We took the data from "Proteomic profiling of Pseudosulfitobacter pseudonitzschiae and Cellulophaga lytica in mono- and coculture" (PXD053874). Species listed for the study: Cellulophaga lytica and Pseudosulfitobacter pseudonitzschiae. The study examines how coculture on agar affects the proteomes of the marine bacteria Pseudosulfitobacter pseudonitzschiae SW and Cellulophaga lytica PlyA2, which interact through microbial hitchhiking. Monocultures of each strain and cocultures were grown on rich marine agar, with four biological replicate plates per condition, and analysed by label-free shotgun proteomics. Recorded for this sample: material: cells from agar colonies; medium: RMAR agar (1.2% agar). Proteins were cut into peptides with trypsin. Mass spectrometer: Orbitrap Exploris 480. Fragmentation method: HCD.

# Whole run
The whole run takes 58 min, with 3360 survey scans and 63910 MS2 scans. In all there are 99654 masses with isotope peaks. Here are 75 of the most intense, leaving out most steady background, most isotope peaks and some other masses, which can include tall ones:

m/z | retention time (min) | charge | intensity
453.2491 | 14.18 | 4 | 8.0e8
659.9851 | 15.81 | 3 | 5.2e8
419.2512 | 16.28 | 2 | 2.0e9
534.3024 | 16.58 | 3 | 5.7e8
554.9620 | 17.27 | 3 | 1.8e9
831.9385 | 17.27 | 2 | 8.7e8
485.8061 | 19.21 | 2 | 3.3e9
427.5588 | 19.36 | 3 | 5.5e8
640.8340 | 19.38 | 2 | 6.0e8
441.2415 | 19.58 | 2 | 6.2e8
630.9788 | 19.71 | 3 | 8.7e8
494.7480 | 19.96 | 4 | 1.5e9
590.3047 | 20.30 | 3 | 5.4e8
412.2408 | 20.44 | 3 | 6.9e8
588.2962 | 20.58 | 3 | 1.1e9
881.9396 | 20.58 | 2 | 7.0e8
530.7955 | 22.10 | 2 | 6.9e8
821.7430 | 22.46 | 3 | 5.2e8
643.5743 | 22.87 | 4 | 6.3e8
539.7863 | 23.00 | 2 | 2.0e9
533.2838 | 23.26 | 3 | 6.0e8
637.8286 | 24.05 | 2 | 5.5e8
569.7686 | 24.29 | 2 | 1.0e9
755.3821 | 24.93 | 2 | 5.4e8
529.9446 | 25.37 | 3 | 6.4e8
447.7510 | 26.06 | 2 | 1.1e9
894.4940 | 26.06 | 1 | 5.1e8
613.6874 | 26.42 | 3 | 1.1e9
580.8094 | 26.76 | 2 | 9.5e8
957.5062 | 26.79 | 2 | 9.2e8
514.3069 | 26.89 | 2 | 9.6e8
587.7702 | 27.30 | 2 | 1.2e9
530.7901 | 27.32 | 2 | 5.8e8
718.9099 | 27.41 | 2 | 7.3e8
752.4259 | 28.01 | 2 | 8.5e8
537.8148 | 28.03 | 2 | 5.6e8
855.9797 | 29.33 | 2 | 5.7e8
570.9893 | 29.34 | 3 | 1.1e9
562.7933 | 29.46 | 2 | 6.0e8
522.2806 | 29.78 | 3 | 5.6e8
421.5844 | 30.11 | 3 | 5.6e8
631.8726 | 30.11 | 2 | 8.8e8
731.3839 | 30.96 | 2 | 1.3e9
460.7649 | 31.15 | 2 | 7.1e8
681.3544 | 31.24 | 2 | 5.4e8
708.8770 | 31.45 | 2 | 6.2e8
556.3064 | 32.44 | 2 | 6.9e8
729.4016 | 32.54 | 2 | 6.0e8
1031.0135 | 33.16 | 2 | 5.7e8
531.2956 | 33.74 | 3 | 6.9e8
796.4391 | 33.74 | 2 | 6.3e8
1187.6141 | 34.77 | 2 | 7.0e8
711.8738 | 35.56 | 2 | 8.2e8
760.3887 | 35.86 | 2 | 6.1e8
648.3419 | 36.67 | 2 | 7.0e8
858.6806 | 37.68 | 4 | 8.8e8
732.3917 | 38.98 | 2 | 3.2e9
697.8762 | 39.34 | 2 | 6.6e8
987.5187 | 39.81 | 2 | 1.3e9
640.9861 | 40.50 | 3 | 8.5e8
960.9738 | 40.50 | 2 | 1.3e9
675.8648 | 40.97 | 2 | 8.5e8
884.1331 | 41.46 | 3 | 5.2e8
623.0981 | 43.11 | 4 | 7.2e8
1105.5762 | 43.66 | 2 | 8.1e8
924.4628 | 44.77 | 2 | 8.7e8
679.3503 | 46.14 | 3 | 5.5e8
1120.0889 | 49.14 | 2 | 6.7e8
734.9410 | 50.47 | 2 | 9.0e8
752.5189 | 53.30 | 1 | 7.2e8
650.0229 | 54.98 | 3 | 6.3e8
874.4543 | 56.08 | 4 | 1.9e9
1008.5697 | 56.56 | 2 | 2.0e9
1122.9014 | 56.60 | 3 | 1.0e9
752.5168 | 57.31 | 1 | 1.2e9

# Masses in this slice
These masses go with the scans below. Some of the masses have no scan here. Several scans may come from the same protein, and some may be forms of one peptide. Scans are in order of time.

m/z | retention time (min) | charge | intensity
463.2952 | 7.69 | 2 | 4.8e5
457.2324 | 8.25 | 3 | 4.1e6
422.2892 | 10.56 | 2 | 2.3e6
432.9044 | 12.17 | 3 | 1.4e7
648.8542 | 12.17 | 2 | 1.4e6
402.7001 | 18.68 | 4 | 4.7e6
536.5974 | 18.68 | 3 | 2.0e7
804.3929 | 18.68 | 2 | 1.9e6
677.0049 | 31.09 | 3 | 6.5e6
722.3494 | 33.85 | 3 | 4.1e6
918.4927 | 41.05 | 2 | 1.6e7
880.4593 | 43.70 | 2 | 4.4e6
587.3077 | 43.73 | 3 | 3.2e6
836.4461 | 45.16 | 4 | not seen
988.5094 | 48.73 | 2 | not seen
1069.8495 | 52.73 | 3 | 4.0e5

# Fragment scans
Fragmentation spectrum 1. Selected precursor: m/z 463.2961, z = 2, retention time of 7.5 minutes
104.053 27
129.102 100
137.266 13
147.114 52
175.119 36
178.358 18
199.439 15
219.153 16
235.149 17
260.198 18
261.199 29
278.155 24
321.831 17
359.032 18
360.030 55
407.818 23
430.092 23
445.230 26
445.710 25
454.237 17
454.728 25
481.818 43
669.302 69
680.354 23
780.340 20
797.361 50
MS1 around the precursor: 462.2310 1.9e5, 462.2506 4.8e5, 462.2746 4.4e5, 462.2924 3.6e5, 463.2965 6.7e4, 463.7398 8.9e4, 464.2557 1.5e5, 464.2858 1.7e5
Fragment assignments: none
First choice: not identified

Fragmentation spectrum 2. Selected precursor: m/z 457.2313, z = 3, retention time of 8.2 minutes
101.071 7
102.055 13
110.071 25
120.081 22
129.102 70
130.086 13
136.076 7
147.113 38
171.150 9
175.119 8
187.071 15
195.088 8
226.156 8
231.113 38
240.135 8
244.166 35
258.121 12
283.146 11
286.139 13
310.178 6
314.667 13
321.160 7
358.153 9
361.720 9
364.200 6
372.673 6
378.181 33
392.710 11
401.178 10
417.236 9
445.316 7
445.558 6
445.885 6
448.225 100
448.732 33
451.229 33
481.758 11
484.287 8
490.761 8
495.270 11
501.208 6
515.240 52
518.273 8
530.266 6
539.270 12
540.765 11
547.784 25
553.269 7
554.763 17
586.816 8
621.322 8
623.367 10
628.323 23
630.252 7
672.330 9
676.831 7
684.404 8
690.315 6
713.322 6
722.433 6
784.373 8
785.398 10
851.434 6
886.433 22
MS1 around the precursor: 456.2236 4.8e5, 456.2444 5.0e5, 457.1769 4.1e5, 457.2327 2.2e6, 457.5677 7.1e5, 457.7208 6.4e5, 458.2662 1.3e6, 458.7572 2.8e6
Fragment assignments: y1-H2O (129.102), y1 (147.113), y2 (244.166), precursor-H2O^3 (451.229), y9^2 (547.784), immonium H (110.071), immonium F (120.081), b9-H2O^2 (554.763), y1-NH3 (130.086), immonium E (102.055), b2-H2O (258.121), y9-NH3^2 (539.270), y4 (495.270), y8-H2O^2 (481.758), y5 (623.367), y7-H2O^2 (417.236), y6^2 (361.720), y10^2 (621.322), y2-H2O (226.156), y8^2 (490.761), a1 (101.071), b5-H2O (630.252), b4-H2O (501.208), y6 (722.433), y3-NH3 (364.200)
First choice: QFNEEVKNHPK, fairly high

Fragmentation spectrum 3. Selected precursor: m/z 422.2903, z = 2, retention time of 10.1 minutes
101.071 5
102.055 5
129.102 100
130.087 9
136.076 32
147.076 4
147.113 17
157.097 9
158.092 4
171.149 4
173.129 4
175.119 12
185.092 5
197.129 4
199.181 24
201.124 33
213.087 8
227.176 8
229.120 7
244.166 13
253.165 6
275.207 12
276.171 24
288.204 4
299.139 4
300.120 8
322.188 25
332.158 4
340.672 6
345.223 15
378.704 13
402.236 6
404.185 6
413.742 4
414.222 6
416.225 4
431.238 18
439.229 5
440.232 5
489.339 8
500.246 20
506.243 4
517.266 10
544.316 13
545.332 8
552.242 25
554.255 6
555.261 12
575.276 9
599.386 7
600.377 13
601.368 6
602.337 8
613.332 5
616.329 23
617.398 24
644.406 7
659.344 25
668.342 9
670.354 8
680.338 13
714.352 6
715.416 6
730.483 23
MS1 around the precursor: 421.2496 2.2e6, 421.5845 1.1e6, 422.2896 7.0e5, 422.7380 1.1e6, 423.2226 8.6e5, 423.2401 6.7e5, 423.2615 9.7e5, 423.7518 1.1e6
Fragment assignments: y1-H2O (129.102), a2 (199.181), y5 (617.398), y6 (730.483), y1 (147.113), y5-NH3 (600.377), y2 (275.207), y1-NH3 (130.087), b2 (227.176), y4 (489.339), y5-H2O (599.386), immonium Q (101.071)
First choice: ILQTLKK, fairly high

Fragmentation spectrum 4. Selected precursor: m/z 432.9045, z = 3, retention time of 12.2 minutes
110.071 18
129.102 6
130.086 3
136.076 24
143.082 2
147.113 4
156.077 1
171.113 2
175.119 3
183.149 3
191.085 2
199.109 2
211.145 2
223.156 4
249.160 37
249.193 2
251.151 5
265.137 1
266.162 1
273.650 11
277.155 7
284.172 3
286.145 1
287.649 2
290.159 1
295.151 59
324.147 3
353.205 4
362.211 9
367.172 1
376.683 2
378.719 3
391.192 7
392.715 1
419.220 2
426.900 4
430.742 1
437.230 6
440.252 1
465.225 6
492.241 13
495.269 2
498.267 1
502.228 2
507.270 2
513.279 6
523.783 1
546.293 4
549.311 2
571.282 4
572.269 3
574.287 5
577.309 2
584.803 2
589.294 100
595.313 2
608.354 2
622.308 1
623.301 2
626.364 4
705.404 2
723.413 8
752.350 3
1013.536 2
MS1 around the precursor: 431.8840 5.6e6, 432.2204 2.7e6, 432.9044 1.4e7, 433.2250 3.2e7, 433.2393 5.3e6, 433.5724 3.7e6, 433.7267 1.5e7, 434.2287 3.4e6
Fragment assignments: immonium H (110.071), y6^2 (362.211), y6 (723.413), y1-H2O (129.102), y4 (513.279), b3 (437.230), b4 (574.287), b2 (251.151), y6-H2O^2 (353.205), y1 (147.113), y5 (626.364), precursor-H2O^3 (426.900), a4 (546.293), a2 (223.156), y1-NH3 (130.086), y2 (284.172), b3-H2O (419.220), y5-H2O (608.354), y6-H2O (705.404), y4-H2O (495.269), b8 (1013.536), internal PLTQH (577.309), b8^2 (507.270), b4^2 (287.649), b6^2 (392.715), y8^2 (523.783), internal TQH (367.172), internal PLTQ (440.252), y2-H2O (266.162), y7^2 (430.742), b8-H2O^2 (498.267)
First choice: HLWHPLTQHK, high

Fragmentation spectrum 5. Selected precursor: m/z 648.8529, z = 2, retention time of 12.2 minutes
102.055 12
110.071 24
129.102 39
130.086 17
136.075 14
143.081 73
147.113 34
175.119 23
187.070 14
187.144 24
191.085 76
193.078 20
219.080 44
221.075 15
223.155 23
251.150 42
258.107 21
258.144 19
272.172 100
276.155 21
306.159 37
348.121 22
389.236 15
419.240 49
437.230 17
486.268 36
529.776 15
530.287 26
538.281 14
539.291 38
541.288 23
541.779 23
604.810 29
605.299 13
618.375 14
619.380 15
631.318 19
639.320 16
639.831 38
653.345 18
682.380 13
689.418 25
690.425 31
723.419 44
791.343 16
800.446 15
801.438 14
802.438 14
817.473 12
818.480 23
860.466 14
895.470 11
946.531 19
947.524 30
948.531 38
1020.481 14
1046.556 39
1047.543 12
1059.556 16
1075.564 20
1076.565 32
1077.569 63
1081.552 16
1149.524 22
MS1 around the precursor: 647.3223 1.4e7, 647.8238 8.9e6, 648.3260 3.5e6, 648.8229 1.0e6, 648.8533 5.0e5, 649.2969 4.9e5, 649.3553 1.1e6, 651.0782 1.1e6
Same neutral mass as scan 4, at another charge and at about the same time. Recurring here: that scan's b2, b3, y1 and y6.
Fragment assignments: y6 (723.419), b2 (251.150), y8 (1046.556), y1-H2O (129.102), y1 (147.113), immonium H (110.071), a2 (223.155), b3 (437.230), y1-NH3 (130.086), y7 (860.466)
First choice: HLWHPLTQHK, fairly high
Likely co-fragmented peptide: SMEEQATKIEK, 2+, precursor 647.32. Ions: b2 (219.080), y2 (276.155), b3 (348.121), y6 (689.418), y7 (817.473), y9 (1075.564)

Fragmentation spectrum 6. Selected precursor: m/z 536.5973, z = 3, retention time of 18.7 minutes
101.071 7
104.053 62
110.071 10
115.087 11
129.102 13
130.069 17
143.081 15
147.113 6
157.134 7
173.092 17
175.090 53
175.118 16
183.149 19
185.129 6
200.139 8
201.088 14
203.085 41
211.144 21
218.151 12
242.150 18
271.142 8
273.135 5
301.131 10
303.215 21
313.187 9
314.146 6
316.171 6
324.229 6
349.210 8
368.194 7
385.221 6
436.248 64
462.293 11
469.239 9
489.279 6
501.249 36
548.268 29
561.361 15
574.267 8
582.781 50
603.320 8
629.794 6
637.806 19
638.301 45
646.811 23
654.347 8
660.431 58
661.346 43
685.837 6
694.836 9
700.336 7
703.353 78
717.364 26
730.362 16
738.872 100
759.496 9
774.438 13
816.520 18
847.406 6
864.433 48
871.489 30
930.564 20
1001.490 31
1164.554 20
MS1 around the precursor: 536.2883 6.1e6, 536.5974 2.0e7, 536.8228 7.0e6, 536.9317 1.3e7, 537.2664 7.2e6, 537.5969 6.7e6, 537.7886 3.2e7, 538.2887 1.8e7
Fragment assignments: y12^2 (738.872), y11^2 (703.353), immonium M (104.053), a2 (175.090), y9^2 (582.781), y7 (864.433), y10-NH3^2 (638.301), b2 (203.085), y8^2 (501.249), y8 (1001.490), y6 (717.364), y10^2 (646.811), y2 (303.215), y9 (1164.554), y10-H2O^2 (637.806), internal LQ (242.150), y1 (175.118), y12-NH3^2 (730.362), internal YH (301.131), immonium H (110.071), internal ALQ (313.187), y11-NH3^2 (694.836), y11^3 (469.239), y5 (603.320), y9-NH3^2 (574.267), immonium Q (101.071), internal AL-CO (157.134), y6-NH3 (700.336), internal AL (185.129), y7-NH3 (847.406), y4 (489.279), b3 (316.171), internal YH-CO (273.135)
First choice: MALQYHFNNGEKR, high
Likely co-fragmented peptide: AANGVVVITTK, 2+, precursor 536.82. Ions: b2 (143.081), y1 (147.113), b4 (314.146), y3 (349.210), y4 (462.293), y5 (561.361), y6 (660.431), y7 (759.496), y8 (816.520), y9 (930.564)

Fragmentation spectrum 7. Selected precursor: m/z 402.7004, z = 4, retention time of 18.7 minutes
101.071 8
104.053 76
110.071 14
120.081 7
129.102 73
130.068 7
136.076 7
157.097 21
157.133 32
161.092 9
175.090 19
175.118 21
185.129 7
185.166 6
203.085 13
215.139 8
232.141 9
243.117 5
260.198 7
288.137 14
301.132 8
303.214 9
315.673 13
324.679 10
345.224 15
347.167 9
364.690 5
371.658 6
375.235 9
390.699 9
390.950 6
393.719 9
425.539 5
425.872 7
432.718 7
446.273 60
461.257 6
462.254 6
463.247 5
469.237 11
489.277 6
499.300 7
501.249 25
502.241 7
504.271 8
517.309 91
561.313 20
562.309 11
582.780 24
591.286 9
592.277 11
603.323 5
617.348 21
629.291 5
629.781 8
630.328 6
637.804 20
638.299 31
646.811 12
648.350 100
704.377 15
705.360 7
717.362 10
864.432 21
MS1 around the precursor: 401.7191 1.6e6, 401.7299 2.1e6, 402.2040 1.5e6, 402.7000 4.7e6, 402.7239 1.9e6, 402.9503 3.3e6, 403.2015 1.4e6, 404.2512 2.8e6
The same neutral mass as scan 6, in a different charge state and at about the same time. Recurring here: scan 6's y4, y5, y6, y7, y8^2, y9^2, y10^2 and y11^3.
Fragment assignments: immonium M (104.053), y10-NH3^2 (638.299), y8^2 (501.249), y9^2 (582.780), y7 (864.432), y1 (175.118), y10-H2O^2 (637.804), a2 (175.090), immonium H (110.071), b2 (203.085), y10^2 (646.811), y11^3 (469.237), y6 (717.362), y2 (303.214), immonium Q (101.071), immonium F (120.081), y7^2 (432.718), immonium Y (136.076), y4 (489.277), y5 (603.323)
First choice: MALQYHFNNGEKR, high
Likely co-fragmented peptide: GVMATIGR, 2+, precursor 402.72. Ions: b2 (157.097), y2 (232.141), b3 (288.137), y3 (345.224), y4 (446.273), y5 (517.309), b7 (630.328), y6 (648.350)

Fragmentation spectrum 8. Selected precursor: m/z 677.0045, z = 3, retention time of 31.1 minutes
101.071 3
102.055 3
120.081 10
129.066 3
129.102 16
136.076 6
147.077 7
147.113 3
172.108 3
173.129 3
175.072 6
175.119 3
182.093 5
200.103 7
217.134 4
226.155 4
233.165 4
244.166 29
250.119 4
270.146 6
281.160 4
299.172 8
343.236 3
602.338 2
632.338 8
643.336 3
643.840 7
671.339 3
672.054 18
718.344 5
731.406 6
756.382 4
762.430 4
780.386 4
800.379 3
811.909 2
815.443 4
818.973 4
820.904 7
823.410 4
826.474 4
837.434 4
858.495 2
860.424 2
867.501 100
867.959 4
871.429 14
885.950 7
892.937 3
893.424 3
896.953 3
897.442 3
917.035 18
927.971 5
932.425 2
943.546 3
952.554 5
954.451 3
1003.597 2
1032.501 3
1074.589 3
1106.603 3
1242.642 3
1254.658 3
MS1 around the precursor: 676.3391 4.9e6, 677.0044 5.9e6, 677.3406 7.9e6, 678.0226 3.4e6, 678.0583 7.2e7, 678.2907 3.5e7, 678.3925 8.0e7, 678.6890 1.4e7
Fragment assignments: none
First choice: unknown

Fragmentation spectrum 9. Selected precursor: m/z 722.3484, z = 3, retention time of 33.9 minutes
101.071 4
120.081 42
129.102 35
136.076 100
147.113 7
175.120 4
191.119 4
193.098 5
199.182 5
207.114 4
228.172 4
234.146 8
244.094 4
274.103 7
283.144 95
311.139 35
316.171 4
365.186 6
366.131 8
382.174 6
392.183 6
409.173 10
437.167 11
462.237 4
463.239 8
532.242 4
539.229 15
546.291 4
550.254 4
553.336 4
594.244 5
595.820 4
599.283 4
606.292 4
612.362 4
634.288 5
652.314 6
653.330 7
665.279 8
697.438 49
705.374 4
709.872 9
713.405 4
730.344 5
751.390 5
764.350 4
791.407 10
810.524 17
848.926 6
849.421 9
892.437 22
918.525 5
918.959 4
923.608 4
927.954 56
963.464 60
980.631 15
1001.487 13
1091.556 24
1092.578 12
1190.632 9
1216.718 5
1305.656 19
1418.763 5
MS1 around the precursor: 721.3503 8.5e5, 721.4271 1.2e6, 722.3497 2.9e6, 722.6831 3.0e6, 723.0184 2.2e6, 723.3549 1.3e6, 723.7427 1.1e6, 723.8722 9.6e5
Fragment assignments: immonium Y (136.076), a2 (283.144), y8 (963.464), y16^2 (927.954), immonium F (120.081), b2 (311.139), y1-H2O (129.102), y9 (1091.556), y15^2 (892.437), y11 (1305.656), y4 (539.229), y17^2 (1001.487), internal ASDY (437.167), y13^2 (791.407), y10 (1190.632), y12^2 (709.872), y14^2 M+1 (849.421), internal SDY (366.131), y2 (234.146), y1 (147.113), internal ASD (274.103), y11^2 (653.330), y5 (652.314), b3 (382.174), internal DYI (392.183), y3 (365.186), y14^2 (848.926), y6 (751.390), internal VK (228.172), y9^2 (546.291), y16-H2O^2 (918.959), y10^2 (595.820), internal PDVIC[+71.0371] (599.283)
First choice: YFASDYIDVKPDVIC[+71.0371]MSK, fairly high

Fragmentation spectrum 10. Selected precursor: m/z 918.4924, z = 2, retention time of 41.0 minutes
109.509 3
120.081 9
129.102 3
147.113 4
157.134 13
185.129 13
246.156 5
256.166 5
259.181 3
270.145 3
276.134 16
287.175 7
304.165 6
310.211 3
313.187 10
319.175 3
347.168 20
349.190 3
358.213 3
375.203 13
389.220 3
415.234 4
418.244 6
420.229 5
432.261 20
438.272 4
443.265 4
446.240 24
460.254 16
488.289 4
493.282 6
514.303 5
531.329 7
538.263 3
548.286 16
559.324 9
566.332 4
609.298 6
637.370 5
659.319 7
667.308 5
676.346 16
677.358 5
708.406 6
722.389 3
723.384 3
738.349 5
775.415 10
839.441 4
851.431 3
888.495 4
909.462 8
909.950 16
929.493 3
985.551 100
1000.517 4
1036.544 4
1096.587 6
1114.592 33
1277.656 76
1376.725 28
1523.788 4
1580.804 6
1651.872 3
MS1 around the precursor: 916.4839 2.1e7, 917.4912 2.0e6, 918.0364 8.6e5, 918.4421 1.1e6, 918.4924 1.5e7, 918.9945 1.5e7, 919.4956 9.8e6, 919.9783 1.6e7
Fragment assignments: y10 (985.551), y12 (1277.656), y11 (1114.592), y13 (1376.725), a5 (432.261), b5 (460.254), internal AGF (276.134), y6 (548.286), y7 (676.346), a2 (157.134), internal AGFV (375.203), b2 (185.129), b4 (313.187), y8 (775.415), b6 (559.324), immonium F (120.081), y7-NH3 (659.319), a6 (531.329), y10^2 (493.282), y11-H2O (1096.587), y15 (1580.804), internal GFV (304.165), b3 (256.166), y4 (420.229), internal PLVQ (438.272), internal PLVQGA (566.332), y14 (1523.788), y9 (888.495), y1 (147.113), b7 (722.389), y1-H2O (129.102), internal IAGF (389.220), y3 (349.190), internal PLV (310.211), b8 (851.431)
First choice: AIAGFVYEPLVQGAAAMK, high

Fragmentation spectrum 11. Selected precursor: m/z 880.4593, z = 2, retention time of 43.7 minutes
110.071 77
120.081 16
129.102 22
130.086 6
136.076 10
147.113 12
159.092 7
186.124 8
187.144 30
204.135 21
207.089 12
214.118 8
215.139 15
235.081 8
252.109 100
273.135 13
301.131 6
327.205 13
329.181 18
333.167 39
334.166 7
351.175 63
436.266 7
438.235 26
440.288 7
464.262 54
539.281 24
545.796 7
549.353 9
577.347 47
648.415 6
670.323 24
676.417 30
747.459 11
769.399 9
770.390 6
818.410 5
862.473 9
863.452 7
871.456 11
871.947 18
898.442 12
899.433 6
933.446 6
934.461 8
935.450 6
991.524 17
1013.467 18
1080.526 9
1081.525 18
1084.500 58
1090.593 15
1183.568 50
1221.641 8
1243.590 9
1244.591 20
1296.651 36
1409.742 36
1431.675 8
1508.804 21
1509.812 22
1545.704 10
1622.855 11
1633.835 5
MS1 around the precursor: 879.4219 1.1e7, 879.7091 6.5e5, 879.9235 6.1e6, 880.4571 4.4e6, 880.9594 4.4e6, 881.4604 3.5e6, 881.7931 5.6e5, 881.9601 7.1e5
Fragment assignments: b2 (252.109), immonium H (110.071), b3 (351.175), y10 (1084.500), b4 (464.262), y11 (1183.568), b5 (577.347), b3-H2O (333.167), y12 (1296.651), y13 (1409.742), b6 (676.417), y4 (438.235), y5 (539.281), y6 (670.323), y1-H2O (129.102), y14 M+1 (1509.812), y2 (204.135), y14 (1508.804), y9 (1013.467), precursor-NH3^2 (871.947), b9 (991.524), immonium F (120.081), b10 (1090.593), internal NVL (327.205), y1 (147.113), y8 (898.442), precursor-H2O^2 (871.456), y15 (1622.855), b7 (747.459), b8 (862.473), a5 (549.353), y7 (769.399), internal NV (214.118), y2-H2O (186.124), b2-NH3 (235.081), b11 (1221.641), internal NVLL (440.288), b10^2 (545.796), a4 (436.266), y1-NH3 (130.086), b14-NH3^2 (770.390)
First choice: HNVLLVADEVMTSFGK, high

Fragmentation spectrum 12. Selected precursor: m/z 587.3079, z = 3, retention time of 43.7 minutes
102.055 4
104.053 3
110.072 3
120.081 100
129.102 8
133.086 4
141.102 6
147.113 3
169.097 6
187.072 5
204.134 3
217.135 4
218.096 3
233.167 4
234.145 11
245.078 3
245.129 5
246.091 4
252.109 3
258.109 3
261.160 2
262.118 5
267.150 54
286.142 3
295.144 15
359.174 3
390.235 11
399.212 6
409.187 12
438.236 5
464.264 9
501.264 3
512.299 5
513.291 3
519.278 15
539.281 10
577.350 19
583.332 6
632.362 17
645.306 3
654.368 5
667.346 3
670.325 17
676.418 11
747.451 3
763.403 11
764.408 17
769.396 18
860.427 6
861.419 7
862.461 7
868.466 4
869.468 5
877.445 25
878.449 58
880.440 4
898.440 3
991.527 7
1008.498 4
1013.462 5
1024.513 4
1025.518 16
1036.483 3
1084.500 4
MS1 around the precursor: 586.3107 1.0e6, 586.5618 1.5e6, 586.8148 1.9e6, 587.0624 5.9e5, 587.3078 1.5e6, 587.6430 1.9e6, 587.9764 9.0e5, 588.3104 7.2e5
The same neutral mass as scan 11, in a different charge state and at about the same time. Recurring here: that scan's y2, y4, y5, y6, y7, y8, y9 and y10.
Fragment assignments: immonium F (120.081), b5 (577.350), y7 (769.396), y6 (670.325), b6 (676.418), y5 (539.281), b4 (464.264), y1-H2O (129.102), b9 (991.527), y4 (438.236), y9 (1013.462), immonium E (102.055), y8-H2O (880.440), y10 (1084.500), b7 (747.451), internal VAD (286.142), y1 (147.113), y8 (898.440), immonium H (110.072), b2 (252.109), immonium M (104.053), y2 (204.134)
First choice: HNVLLVADEVMTSFGK, high
Likely co-fragmented peptide: APFIVFKDADIDAAVDAALHSR, 4+, precursor 586.31. Ions: b2 (169.097), y3 (399.212), y4 (512.299), y5 (583.332), y6 (654.368), y8 (868.466)

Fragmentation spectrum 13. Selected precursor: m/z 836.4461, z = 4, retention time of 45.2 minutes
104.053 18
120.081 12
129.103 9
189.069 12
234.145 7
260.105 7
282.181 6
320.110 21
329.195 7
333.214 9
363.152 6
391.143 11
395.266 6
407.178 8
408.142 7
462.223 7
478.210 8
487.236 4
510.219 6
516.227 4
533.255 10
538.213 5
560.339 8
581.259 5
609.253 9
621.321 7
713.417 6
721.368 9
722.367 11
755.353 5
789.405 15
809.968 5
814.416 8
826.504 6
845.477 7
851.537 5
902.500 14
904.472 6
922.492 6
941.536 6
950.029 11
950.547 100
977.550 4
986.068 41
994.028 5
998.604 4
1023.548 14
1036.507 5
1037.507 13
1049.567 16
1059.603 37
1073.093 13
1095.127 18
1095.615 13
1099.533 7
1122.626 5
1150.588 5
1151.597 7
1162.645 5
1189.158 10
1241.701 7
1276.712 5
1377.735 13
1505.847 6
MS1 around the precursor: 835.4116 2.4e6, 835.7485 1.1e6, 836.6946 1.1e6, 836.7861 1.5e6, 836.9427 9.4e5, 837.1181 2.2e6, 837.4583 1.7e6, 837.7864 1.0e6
Fragment assignments: immonium M (104.053), y18^2 (1023.548), y19^2 (1073.093), immonium F (120.081), y17^2 (950.029), a2 (129.103), y11 (1241.701), b10 (1099.533), y20^2 (1122.626), b5 (487.236)
First choice: VGAQMQQLDQVVFSGFTHKPAIELSEELIK, low
Likely co-fragmented peptide: MGMAFAPLALKTNLFINDAGVVSK, 3+, precursor 836.78. Ions: b2 (189.069), y2 (234.145), b3 (320.110), y3 (333.214), b6 (609.253), y9 (902.500), y10 (1049.567), y14 (1505.847)

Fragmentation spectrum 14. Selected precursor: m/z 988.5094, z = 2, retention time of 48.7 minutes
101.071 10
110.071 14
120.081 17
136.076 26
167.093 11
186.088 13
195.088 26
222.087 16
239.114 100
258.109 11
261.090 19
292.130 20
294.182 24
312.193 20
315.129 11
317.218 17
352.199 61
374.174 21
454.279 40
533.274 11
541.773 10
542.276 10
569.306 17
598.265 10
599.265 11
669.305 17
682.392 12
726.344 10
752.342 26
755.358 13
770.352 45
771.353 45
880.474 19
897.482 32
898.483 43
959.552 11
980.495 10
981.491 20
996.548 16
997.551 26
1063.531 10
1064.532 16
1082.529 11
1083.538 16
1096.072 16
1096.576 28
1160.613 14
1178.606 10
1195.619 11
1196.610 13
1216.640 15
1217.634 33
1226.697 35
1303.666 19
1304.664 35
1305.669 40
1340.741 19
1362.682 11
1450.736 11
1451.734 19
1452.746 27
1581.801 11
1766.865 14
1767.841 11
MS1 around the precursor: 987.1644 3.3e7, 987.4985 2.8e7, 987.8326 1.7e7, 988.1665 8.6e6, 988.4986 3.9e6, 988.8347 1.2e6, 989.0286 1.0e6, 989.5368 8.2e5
Fragment assignments: none
First choice: no reliable match

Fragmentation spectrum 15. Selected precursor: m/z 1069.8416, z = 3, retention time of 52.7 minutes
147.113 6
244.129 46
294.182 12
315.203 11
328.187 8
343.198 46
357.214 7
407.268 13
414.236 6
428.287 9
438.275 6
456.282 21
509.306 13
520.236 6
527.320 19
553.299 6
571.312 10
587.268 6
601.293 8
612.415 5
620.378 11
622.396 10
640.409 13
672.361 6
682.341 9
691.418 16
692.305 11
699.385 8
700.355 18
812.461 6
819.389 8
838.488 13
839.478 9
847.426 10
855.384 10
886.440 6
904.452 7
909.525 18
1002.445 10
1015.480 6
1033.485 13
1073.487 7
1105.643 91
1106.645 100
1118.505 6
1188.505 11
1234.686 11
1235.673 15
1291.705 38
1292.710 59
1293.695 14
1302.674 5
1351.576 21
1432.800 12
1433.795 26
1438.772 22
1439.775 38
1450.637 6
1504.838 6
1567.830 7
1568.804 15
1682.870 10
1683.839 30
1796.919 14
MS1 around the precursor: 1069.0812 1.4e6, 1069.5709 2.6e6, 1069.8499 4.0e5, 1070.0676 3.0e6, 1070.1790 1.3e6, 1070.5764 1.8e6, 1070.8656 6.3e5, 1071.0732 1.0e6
Fragment assignments: y11 (1351.576), b6 (527.320), b7 (640.409), b6-H2O (509.306), y10 (1188.505), y6 (692.305), y7 (855.384), y8 (1002.445), b7-H2O (622.396), b4 (357.214), y9 (1073.487), b5 (414.236), y12 (1450.637), y1 (147.113)
First choice: ALTAGLLPMAVTSC[+71.0371]TQQVYDAFYDDDISK, fairly high

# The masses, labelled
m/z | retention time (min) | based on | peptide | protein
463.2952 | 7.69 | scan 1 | not assigned | -
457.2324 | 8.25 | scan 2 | QFNEEVKNHPK | bioA
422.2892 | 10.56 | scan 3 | ILQTLKK | bioA
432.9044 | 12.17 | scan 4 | HLWHPLTQHK | bioA
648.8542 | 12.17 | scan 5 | HLWHPLTQHK | bioA
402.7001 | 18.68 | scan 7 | MALQYHFNNGEKR | bioA
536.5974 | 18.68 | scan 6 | MALQYHFNNGEKR | bioA
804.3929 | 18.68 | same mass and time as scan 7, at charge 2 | MALQYHFNNGEKR | bioA
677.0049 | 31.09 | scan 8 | not assigned | -
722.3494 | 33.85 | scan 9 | YFASDYIDVKPDVIC[+71.0371]MSK | bioA
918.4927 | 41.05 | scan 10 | AIAGFVYEPLVQGAAAMK | bioA
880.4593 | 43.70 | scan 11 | HNVLLVADEVMTSFGK | bioA
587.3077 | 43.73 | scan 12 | HNVLLVADEVMTSFGK | bioA
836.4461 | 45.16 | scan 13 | VGAQMQQLDQVVFSGFTHKPAIELSEELIK (uncertain) | bioA, if the peptide is right
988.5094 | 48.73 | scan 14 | not assigned | -
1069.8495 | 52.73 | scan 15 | ALTAGLLPMAVTSC[+71.0371]TQQVYDAFYDDDISK | bioA

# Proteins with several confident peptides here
- Scans 2, 3, 4, 5, 6, 7, 9, 10, 11, 12 and 15: 8 peptides of Adenosylmethionine-8-amino-7-oxononanoate aminotransferase (bioA, F0RER0). These scans cover residues 10-19, 120-132, 195-212, 222-244, 248-294 and 337-347 of its 421 residues. Scan 13 may belong here too.